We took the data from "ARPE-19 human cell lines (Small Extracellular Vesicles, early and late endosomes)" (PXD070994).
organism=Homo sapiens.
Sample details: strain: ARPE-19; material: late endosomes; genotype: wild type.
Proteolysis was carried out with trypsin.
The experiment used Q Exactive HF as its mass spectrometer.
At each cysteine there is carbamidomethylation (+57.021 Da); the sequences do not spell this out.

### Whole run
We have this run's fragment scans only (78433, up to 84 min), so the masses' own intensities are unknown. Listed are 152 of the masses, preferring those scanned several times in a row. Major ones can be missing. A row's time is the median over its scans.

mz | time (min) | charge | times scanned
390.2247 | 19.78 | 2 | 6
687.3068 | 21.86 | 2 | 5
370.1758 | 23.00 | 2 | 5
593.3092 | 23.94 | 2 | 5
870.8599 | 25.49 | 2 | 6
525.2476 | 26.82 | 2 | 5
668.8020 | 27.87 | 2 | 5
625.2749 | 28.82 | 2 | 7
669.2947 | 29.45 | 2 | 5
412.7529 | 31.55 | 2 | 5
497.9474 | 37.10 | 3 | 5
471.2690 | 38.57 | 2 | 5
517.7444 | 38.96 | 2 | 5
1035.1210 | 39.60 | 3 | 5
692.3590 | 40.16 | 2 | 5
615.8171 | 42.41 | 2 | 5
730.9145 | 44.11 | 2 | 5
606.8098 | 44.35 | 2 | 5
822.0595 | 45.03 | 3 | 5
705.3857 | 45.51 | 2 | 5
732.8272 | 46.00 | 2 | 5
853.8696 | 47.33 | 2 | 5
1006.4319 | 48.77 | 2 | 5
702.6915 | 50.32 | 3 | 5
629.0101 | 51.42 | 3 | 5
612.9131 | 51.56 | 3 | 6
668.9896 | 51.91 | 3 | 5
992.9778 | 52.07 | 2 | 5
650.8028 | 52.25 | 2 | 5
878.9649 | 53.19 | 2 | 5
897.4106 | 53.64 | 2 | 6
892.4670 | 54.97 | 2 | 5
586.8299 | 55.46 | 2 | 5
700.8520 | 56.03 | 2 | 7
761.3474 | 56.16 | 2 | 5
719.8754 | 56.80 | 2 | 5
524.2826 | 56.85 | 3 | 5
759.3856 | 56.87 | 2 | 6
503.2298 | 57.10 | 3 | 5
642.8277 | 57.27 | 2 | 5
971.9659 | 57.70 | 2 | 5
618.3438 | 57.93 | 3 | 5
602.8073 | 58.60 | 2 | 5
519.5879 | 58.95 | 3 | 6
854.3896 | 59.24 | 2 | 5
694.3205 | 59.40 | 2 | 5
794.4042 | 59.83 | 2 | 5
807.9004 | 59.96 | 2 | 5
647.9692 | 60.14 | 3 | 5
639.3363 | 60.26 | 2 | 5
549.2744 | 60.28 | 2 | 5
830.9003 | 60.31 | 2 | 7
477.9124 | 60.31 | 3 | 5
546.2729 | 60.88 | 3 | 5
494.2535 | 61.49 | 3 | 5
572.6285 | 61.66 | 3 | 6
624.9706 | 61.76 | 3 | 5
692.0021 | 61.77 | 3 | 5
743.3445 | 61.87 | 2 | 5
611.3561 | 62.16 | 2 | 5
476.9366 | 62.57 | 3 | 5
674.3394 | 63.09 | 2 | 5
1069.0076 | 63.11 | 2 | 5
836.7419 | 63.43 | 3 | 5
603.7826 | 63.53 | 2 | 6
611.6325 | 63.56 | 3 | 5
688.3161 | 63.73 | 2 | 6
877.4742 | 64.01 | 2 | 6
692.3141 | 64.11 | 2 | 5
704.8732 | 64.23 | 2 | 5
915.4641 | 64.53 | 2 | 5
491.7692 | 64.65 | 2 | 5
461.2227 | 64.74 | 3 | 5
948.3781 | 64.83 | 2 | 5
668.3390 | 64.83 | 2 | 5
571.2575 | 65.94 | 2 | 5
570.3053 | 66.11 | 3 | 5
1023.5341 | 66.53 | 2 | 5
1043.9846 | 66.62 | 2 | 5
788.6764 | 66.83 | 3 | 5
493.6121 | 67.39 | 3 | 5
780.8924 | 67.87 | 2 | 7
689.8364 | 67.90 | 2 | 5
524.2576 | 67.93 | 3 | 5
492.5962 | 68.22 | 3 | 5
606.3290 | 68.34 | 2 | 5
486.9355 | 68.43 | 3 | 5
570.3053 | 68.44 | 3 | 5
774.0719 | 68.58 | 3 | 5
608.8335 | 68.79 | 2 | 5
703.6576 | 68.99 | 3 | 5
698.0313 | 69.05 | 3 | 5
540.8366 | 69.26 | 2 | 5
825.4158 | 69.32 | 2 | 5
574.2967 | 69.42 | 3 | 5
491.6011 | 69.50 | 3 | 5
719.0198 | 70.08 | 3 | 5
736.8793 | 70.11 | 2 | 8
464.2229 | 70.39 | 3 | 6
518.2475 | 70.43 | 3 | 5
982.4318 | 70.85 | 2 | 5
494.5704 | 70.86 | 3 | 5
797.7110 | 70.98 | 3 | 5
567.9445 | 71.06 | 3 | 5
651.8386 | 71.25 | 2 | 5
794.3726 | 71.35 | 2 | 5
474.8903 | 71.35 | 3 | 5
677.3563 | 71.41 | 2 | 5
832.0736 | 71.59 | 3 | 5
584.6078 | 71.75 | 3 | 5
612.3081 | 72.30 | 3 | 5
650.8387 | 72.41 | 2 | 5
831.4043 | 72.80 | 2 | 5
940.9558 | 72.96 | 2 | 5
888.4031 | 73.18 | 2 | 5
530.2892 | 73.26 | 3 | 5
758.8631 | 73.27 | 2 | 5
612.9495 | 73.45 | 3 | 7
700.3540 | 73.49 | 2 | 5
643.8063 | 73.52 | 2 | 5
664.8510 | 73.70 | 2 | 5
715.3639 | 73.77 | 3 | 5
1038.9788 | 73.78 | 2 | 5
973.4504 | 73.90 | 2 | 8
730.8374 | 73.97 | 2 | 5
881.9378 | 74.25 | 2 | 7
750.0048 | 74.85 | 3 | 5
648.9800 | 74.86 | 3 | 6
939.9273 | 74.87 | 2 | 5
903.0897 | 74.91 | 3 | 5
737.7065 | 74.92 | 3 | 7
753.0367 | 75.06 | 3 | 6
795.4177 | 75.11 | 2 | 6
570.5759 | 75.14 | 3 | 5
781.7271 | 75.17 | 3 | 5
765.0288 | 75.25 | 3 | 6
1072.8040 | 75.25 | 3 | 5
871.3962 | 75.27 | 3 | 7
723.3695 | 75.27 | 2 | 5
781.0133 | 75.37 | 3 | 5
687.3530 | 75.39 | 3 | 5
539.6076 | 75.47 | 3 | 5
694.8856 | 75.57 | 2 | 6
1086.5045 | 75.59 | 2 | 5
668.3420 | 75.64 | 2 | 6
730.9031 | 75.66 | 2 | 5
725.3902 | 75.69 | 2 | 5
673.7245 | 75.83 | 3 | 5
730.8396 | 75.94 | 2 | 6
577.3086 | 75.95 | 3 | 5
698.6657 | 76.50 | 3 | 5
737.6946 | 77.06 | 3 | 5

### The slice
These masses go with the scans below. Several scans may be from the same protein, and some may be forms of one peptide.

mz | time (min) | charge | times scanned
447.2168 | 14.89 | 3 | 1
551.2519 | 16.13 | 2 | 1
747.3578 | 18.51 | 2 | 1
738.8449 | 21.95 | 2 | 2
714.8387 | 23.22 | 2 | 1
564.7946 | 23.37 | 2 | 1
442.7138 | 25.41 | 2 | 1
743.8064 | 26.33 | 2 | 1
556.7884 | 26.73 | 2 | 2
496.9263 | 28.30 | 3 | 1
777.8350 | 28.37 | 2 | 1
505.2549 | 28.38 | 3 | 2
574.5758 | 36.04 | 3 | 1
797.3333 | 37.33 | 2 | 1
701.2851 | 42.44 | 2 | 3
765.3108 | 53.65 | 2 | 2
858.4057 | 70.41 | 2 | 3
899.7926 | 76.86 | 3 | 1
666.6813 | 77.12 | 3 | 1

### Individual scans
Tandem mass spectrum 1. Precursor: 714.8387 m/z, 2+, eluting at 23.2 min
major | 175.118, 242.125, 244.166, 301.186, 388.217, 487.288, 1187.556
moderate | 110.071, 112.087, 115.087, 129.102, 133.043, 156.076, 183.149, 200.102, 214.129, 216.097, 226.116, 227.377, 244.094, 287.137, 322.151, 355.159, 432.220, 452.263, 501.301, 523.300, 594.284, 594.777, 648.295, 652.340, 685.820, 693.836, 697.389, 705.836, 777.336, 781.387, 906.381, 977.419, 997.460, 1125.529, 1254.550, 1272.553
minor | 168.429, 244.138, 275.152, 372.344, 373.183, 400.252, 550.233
First choice: (fo)-GRPLAEESEQER (80%)
Source protein: Solute carrier family 35 member F6 (SLC35F6, Q8N357), if the peptide is right
Marked peaks: 112.087 is immonium R-NH3, 175.118 is y1, 214.129 is a2, 242.125 is b2, 287.137 is y2-NH3, 322.151 is b3-NH3, 432.220 is y3, 452.263 is b4, 523.300 is b5, 594.284 is y10^2+, 648.295 is y5, 652.340 is b6, 705.836 is precursor-H2O^2+, 777.336 is y6, 781.387 is b7, 906.381 is y7, 977.419 is y8, 997.460 is b9, 1125.529 is b10, 1187.556 is y10, 1254.550 is b11

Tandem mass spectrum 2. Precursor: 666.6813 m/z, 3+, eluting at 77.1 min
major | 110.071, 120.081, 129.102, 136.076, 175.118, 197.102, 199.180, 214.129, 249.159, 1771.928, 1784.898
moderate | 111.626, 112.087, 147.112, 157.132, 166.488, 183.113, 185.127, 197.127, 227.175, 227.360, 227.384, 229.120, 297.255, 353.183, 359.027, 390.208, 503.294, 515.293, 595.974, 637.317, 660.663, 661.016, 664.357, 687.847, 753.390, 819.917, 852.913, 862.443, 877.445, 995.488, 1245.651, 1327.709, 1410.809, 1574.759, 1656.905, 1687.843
First choice: GRPLAEESEQERLLGGTR (99%)
Source protein: Solute carrier family 35 member F6 (SLC35F6, Q8N357)
Marked peaks: 112.087 is immonium R-NH3, 175.118 is y1, 197.102 is b2-NH3, 214.129 is b2, 390.208 is y4, 503.294 is y5, 515.293 is y9^2+, 661.016 is precursor-NH3^3+, 687.847 is y12^2+, 753.390 is b7, 1245.651 is y11, 1574.759 is y14, 1687.843 is y15, 1784.898 is y16

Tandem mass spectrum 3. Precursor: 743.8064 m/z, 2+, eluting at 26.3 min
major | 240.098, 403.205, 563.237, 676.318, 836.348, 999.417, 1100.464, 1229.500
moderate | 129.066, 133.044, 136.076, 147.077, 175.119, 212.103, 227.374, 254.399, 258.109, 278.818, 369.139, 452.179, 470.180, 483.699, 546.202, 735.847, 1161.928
First choice: EQETYCICGNGR (99%)
Source protein: Alpha-2-macroglobulin (A2M, Q7SIH1, Bos taurus), a common contaminant
Marked peaks: 133.044 is immonium C(cam), 136.076 is immonium Y, 175.119 is y1, 240.098 is b2-H2O, 258.109 is b2, 369.139 is b3-H2O, 403.205 is y4, 563.237 is y5, 676.318 is y6, 836.348 is y7, 999.417 is y8, 1100.464 is y9, 1229.500 is y10

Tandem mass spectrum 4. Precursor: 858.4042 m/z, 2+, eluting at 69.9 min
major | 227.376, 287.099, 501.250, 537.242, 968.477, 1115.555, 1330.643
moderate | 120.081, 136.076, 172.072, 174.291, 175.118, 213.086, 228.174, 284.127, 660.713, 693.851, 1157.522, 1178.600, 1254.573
First choice: NGDVSQFPYVEFTGR (90%)
Source protein: Transmembrane protein 106B (TMEM106B, Q9NUM4)
Marked peaks: 120.081 is immonium F, 136.076 is immonium Y, 172.072 is b2, 175.118 is y1, 287.099 is b3, 968.477 is y8, 1115.555 is y9, 1330.643 is y11

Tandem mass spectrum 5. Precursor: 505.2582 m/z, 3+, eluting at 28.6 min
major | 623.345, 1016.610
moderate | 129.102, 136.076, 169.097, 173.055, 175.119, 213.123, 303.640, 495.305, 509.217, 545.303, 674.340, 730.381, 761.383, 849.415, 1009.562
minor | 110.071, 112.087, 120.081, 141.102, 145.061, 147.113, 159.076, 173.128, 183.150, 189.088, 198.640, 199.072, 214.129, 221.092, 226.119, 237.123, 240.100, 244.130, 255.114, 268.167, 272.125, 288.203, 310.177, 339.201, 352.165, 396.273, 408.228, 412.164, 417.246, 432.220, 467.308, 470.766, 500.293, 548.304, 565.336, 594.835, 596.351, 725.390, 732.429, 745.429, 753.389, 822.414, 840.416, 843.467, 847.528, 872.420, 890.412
Compared with scan 2, this peptide measures about 484.27 Da lighter. The peaks in common include scan 2's b2 and b7. Shifted by that mass: that scan's y11 to 761.383 (y6 here).
First choice: GRPLAEESEQERL (99%)
Source protein: Solute carrier family 35 member F6 (SLC35F6, Q8N357)
Marked peaks: 112.087 is immonium R-NH3, 214.129 is b2, 288.203 is y2, 417.246 is y3, 467.308 is a5, 495.305 is b5, 545.303 is y4, 674.340 is y5, 725.390 is a7, 753.389 is b7, 761.383 is y6, 822.414 is b8-H2O, 840.416 is b8, 872.420 is y7-H2O, 890.412 is y7

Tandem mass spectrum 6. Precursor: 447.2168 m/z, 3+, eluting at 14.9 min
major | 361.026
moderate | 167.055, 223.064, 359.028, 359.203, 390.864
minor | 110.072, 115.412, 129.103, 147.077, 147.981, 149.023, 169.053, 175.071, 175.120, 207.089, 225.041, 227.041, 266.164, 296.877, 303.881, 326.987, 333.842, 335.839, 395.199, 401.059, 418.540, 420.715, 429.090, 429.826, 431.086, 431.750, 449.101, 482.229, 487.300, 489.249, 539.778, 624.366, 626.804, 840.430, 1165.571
First choice: SSSTHSEHKPSR (99%)
Source protein: Guanine nucleotide exchange factor subunit RIC1 (RIC1, Q4ADV7)
Marked peaks: 110.072 is immonium H, 147.077 is a2, 175.071 is b2, 175.120 is y1, 359.203 is y3, 420.715 is y7^2+, 487.300 is y4, 489.249 is y8^2+, 539.778 is y9^2+, 624.366 is y5, 626.804 is y11^2+, 840.430 is y7, 1165.571 is y10

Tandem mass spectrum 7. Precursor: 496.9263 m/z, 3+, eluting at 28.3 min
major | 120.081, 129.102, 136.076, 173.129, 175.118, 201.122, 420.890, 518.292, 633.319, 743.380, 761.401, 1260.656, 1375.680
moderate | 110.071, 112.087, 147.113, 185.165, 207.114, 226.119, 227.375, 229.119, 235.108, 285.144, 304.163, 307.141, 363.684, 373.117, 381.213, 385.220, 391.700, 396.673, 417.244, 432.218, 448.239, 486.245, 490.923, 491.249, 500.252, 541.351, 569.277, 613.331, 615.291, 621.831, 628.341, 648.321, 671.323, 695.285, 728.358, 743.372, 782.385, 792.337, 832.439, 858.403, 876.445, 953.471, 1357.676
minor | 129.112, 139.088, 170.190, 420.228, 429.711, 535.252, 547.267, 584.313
First choice: LDLRDDKDTIER (98%)
Source protein: Ras-related C3 botulinum toxin substrate 3 (RAC3, P60763)
Marked peaks: 112.087 is immonium R-NH3, 129.112 is immonium R, 175.118 is y1, 201.122 is a2, 229.119 is b2, 304.163 is y2, 381.213 is y6^2+, 385.220 is int. DLR, 417.244 is y3, 420.890 is y10^3+, 486.245 is b8^2+, 490.923 is precursor-H2O^3+, 491.249 is precursor-NH3^3+, 518.292 is y4, 584.313 is b10-H2O^2+, 613.331 is b5, 621.831 is y10-H2O^2+, 633.319 is y5, 728.358 is b6, 876.445 is y7, 953.471 is b8-H2O, 1260.656 is y10, 1357.676 is y11-H2O, 1375.680 is y11
Likely interfering peptide: SLPCDICK, 2+, precursor 496.73. Ions: 147.113 is y1, 307.141 is y2, 420.228 is y3, 535.252 is y4, 695.285 is y5, 792.337 is y6

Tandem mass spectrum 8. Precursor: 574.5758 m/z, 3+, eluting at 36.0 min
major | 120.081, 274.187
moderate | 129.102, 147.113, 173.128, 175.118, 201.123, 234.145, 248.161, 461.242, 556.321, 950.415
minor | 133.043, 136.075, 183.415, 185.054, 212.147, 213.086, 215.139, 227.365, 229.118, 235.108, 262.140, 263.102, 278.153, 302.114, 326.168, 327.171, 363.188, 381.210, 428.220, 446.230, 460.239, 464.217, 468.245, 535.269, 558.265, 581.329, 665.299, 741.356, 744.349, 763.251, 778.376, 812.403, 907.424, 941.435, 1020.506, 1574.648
First choice: FDDCDKEACLSFSK (99%)
Source protein: Divergent protein kinase domain 2A (DIPK2A, Q8NDZ4)
Marked peaks: 120.081 is immonium F, 129.102 is y1-H2O, 133.043 is immonium C(cam), 147.113 is y1, 234.145 is y2, 235.108 is a2, 263.102 is b2, 381.210 is y3, 468.245 is y4, 535.269 is y9^2+, 581.329 is y5, 741.356 is y6, 812.403 is y7, 941.435 is y8, 1574.648 is y13

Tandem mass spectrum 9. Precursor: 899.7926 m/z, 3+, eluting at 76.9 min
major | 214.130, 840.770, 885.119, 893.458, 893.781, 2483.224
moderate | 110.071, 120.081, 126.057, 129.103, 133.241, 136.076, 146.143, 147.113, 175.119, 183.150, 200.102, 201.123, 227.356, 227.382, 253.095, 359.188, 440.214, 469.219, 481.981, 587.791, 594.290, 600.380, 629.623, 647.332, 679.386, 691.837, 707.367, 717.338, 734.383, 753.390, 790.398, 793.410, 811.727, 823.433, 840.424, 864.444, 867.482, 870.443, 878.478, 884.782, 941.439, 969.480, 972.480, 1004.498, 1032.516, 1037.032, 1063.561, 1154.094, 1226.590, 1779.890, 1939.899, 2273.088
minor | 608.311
First choice: GRPLAEESEQERLLGGTRTPINDAS selected as M+1 (85%)
Source protein: Solute carrier family 35 member F6 (SLC35F6, Q8N357)
Marked peaks: 214.130 is b2, 440.214 is int. PIND, 691.837 is b12^2+, 717.338 is y7, 753.390 is b7, 840.424 is b8, 864.444 is y16^2+, 893.458 is precursor-H2O^3+, 893.781 is precursor-NH3^3+, 969.480 is b9, 972.480 is y18^2+, 1032.516 is b19-NH3^2+, 1037.032 is y19^2+, 2273.088 is y21, 2483.224 is y23

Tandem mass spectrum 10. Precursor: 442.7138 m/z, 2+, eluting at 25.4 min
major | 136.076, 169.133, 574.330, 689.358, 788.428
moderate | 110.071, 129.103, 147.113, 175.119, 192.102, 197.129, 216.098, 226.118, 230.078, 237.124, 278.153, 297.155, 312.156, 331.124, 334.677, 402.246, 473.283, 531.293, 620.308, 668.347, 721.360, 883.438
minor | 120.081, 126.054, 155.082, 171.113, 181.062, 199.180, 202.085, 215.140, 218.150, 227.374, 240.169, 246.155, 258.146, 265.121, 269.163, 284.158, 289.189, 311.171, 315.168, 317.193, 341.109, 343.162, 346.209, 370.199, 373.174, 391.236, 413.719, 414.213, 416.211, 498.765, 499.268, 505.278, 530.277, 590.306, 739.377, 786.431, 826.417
First choice: YTDNIMK (99%)
Source protein: CMP-sialic acid transporter (SLC35A1, P78382)
Marked peaks: 129.103 is y1-H2O, 136.076 is immonium Y, 147.113 is y1, 237.124 is a2, 265.121 is b2, 278.153 is y2, 391.236 is y3, 505.278 is y4, 620.308 is y5, 721.360 is y6
Likely interfering peptide: SQLLGSAHEVQR, 3+, precursor 442.24. Ions: 175.119 is y1, 216.098 is b2, 402.246 is y3, 531.293 is y4, 668.347 is y5, 826.417 is y7, 883.438 is y8

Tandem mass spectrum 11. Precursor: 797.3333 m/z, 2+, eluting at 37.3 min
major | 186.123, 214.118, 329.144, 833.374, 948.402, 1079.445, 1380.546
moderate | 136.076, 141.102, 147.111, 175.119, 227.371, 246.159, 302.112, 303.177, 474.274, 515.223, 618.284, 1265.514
First choice: NVDWMDSQGEEQR (99%)
Source protein: Synaptotagmin-like protein 5 (SYTL5, Q8TDW5)
Marked peaks: 175.119 is y1, 186.123 is a2, 214.118 is b2, 302.112 is int. DW, 303.177 is y2, 329.144 is b3, 515.223 is b4, 618.284 is y5, 833.374 is y7, 948.402 is y8, 1079.445 is y9, 1265.514 is y10, 1380.546 is y11

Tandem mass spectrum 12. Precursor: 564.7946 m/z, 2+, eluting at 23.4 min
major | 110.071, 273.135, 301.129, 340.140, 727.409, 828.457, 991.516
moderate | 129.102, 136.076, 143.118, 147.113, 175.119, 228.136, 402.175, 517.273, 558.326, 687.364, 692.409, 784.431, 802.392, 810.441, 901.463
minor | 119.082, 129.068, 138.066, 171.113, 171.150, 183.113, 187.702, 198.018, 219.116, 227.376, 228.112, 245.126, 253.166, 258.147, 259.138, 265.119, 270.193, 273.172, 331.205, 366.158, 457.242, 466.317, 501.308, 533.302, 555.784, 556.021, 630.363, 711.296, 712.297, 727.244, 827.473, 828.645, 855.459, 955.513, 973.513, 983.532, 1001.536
First choice: HYTPLPSASR (99%)
Source protein: Leucine-rich melanocyte differentiation-associated protein (LRMDA, Q9H2I8)
Marked peaks: 110.071 is immonium H, 136.076 is immonium Y, 175.119 is y1, 245.126 is y2-NH3, 259.138 is y5^2+, 265.119 is int. YT, 273.135 is a2, 301.129 is b2, 402.175 is b3, 517.273 is y5, 555.784 is precursor-H2O^2+, 727.409 is y7, 810.441 is y8-H2O, 828.457 is y8, 973.513 is y9-H2O, 991.516 is y9

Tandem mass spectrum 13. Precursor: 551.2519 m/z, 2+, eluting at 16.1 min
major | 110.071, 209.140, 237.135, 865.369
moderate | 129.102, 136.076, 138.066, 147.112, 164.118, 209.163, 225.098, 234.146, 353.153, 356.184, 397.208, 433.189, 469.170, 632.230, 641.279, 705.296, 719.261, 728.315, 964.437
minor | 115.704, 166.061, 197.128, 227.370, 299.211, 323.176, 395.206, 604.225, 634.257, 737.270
First choice: HVHSEDYSK (99%)
Source protein: CD82 antigen (CD82, P27701)
Marked peaks: 110.071 is immonium H, 129.102 is y1-H2O, 136.076 is immonium Y, 147.112 is y1, 209.140 is a2, 225.098 is int. HS, 234.146 is y2, 237.135 is b2, 353.153 is b6^2+, 356.184 is b3-H2O, 397.208 is y3, 433.189 is y7^2+, 469.170 is int. HSED, 641.279 is y5, 705.296 is b6, 728.315 is y6, 865.369 is y7, 964.437 is y8

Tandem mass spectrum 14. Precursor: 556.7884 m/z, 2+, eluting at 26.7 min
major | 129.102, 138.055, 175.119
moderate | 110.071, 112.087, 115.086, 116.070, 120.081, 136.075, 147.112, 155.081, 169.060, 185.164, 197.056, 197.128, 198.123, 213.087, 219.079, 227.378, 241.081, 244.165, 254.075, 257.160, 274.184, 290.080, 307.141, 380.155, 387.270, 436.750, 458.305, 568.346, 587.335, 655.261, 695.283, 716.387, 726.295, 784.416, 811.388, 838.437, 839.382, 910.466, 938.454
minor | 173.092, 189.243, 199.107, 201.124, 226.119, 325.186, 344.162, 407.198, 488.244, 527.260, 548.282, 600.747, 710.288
First choice: (pyro)-QEREEALVR (99%)
Source protein: Leucine-rich melanocyte differentiation-associated protein (LRMDA, Q9H2I8)
Marked peaks: 112.087 is immonium R-NH3, 175.119 is y1, 213.087 is a2, 241.081 is b2, 257.160 is y2-NH3, 274.184 is y2, 380.155 is b3-NH3, 387.270 is y3, 436.750 is y7^2+, 458.305 is y4, 548.282 is precursor-NH3^2+, 587.335 is y5, 655.261 is b5, 716.387 is y6, 726.295 is b6, 811.388 is a7, 839.382 is b7, 938.454 is b8

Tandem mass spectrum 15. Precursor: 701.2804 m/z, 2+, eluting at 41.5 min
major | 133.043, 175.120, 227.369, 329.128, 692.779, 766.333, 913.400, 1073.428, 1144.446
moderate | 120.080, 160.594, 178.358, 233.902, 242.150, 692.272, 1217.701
First choice: CPACFGTSWCR (99%)
Source protein: Divergent protein kinase domain 2A (DIPK2A, Q8NDZ4)
Marked peaks: 120.080 is immonium F, 133.043 is a1, 175.120 is y1, 329.128 is b3, 692.272 is precursor-H2O^2+, 692.779 is precursor-H2O^2+ isotope, 766.333 is y6, 913.400 is y7, 1073.428 is y8

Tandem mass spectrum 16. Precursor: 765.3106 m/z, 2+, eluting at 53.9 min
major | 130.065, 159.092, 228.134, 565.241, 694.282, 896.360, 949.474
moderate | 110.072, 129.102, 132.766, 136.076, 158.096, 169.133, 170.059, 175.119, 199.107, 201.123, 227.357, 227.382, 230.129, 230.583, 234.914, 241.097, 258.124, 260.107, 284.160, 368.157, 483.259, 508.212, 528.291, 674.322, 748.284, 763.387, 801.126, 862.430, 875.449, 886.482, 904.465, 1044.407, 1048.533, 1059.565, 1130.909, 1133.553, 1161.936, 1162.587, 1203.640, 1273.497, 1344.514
First choice: WADNFMAEGCGGSK (90%)
Source protein: Solute carrier family 35 member F6 (SLC35F6, Q8N357)
Marked peaks: 129.102 is y1-H2O, 159.092 is immonium W, 230.129 is a2, 258.124 is b2, 565.241 is y6, 694.282 is y7, 896.360 is y9

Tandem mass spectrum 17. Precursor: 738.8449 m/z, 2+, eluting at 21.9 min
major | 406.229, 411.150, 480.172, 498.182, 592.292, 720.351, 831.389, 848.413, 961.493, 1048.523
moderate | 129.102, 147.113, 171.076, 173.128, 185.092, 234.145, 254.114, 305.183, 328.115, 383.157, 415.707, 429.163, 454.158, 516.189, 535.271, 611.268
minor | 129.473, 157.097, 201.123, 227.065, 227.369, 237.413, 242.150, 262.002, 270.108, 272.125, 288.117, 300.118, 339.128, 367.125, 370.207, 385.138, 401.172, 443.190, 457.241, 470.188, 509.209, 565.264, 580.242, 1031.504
First choice: (pyro)-QDTTSIQQGETASK (99%)
Source protein: CMP-sialic acid transporter (SLC35A1, P78382)
Marked peaks: 129.102 is y1-H2O, 147.113 is y1, 173.128 is int. SI-CO, 201.123 is int. SI, 227.065 is b2, 234.145 is y2, 242.150 is int. IQ, 270.108 is int. GET-H2O, 288.117 is int. GET, 300.118 is a3, 305.183 is y3, 328.115 is b3, 370.207 is int. IQQ, 406.229 is y4, 411.150 is b4-H2O, 415.707 is y8-H2O^2+, 429.163 is b4, 443.190 is int. QQGE, 457.241 is int. SIQQ, 498.182 is b5-H2O, 516.189 is b5, 535.271 is y5, 592.292 is y6, 611.268 is b6-H2O, 720.351 is y7, 831.389 is y8-NH3, 848.413 is y8, 961.493 is y9, 1031.504 is y10-NH3, 1048.523 is y10

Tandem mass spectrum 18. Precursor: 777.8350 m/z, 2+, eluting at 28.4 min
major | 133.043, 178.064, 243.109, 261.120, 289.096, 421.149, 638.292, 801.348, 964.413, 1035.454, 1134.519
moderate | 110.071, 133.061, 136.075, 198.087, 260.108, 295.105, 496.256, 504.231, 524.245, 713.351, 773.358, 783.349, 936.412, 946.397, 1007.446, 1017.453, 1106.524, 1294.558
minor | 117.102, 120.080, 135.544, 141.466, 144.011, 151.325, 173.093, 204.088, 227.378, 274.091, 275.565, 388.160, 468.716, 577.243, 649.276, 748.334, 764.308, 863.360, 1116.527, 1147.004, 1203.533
First choice: ATVDHNYYAVCQN (99%)
Source protein: Divergent protein kinase domain 2A (DIPK2A, Q8NDZ4)
Marked peaks: 110.071 is immonium H, 133.043 is immonium C(cam), 133.061 is y1, 136.075 is immonium Y, 173.093 is b2, 243.109 is y2-H2O, 260.108 is int. VC, 261.120 is y2, 289.096 is int. CQ, 421.149 is y3, 524.245 is b5, 638.292 is b6, 773.358 is a7, 783.349 is b7-H2O, 801.348 is b7, 946.397 is b8-H2O, 964.413 is b8, 1017.453 is b9-H2O, 1035.454 is b9, 1106.524 is a10, 1116.527 is b10-H2O, 1134.519 is b10, 1294.558 is b11

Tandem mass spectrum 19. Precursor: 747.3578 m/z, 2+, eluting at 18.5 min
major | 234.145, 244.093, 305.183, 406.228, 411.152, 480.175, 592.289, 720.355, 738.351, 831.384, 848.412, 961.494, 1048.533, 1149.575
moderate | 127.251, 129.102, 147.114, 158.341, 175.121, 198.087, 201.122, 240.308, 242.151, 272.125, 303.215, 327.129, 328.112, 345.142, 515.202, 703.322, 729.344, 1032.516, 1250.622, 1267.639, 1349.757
Against scan 17, the neutral mass is about 17.03 Da heavier. The peaks in common include scan 17's y2, y3, y4, y6, y7, y8, y9 and y10. Shifted by that mass: that scan's b2 to 244.093, b3 to 345.142.
First choice: QDTTSIQQGETASK (99%)
Source protein: CMP-sialic acid transporter (SLC35A1, P78382)
Marked peaks: 129.102 is y1-H2O, 147.114 is y1, 234.145 is y2, 242.151 is int. IQ, 244.093 is b2, 305.183 is y3, 327.129 is b3-H2O, 328.112 is b3-NH3, 345.142 is b3, 406.228 is y4, 592.289 is y6, 703.322 is y7-NH3, 720.355 is y7, 738.351 is precursor-H2O^2+, 831.384 is y8-NH3, 848.412 is y8, 961.494 is y9, 1048.533 is y10, 1149.575 is y11, 1250.622 is y12

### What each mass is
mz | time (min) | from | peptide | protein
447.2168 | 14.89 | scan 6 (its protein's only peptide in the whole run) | SSSTHSEHKPSR | RIC1 (rests on one peptide)
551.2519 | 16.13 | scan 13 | HVHSEDYSK | CD82
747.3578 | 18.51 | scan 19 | QDTTSIQQGETASK | SLC35A1
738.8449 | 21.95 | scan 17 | (pyro)-QDTTSIQQGETASK | SLC35A1
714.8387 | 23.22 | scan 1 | (fo)-GRPLAEESEQER (uncertain) | SLC35F6, if the peptide is right
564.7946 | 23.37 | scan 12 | HYTPLPSASR | LRMDA
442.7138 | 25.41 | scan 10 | YTDNIMK | SLC35A1
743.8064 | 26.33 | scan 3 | EQETYCICGNGR | A2M of Bos taurus, a contaminant
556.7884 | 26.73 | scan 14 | (pyro)-QEREEALVR | LRMDA
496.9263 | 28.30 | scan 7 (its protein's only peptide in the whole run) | LDLRDDKDTIER | RAC3 (rests on one peptide)
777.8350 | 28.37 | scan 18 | ATVDHNYYAVCQN | DIPK2A
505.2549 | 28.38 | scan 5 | GRPLAEESEQERL | SLC35F6
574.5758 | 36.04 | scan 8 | FDDCDKEACLSFSK | DIPK2A
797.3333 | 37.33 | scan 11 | NVDWMDSQGEEQR | SYTL5
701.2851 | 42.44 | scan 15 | CPACFGTSWCR | DIPK2A
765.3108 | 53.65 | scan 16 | WADNFMAEGCGGSK | SLC35F6
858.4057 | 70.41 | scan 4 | NGDVSQFPYVEFTGR | TMEM106B
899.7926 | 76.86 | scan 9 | GRPLAEESEQERLLGGTRTPINDAS selected as M+1 | SLC35F6
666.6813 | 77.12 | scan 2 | GRPLAEESEQERLLGGTR | SLC35F6

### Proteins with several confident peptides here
- Scans 2, 5, 9 and 16: 4 peptides of Solute carrier family 35 member F6 (SLC35F6, Q8N357). These scans cover residues 27-40 and 347-371 of its 371 residues. Scan 1 may belong here too.
- Scans 8, 15 and 18: 3 peptides of Divergent protein kinase domain 2A (DIPK2A, Q8NDZ4). These scans cover residues 55-65, 334-347 and 354-366 of its 430 residues.
- Scans 10, 17 and 19: 2 peptides of CMP-sialic acid transporter (SLC35A1, P78382). These scans cover residues 266-272 and 318-331 of its 337 residues.
- Scans 12 and 14: 2 peptides of Leucine-rich melanocyte differentiation-associated protein (LRMDA, Q9H2I8). These scans cover residues 126-134 and 157-166 of its 198 residues.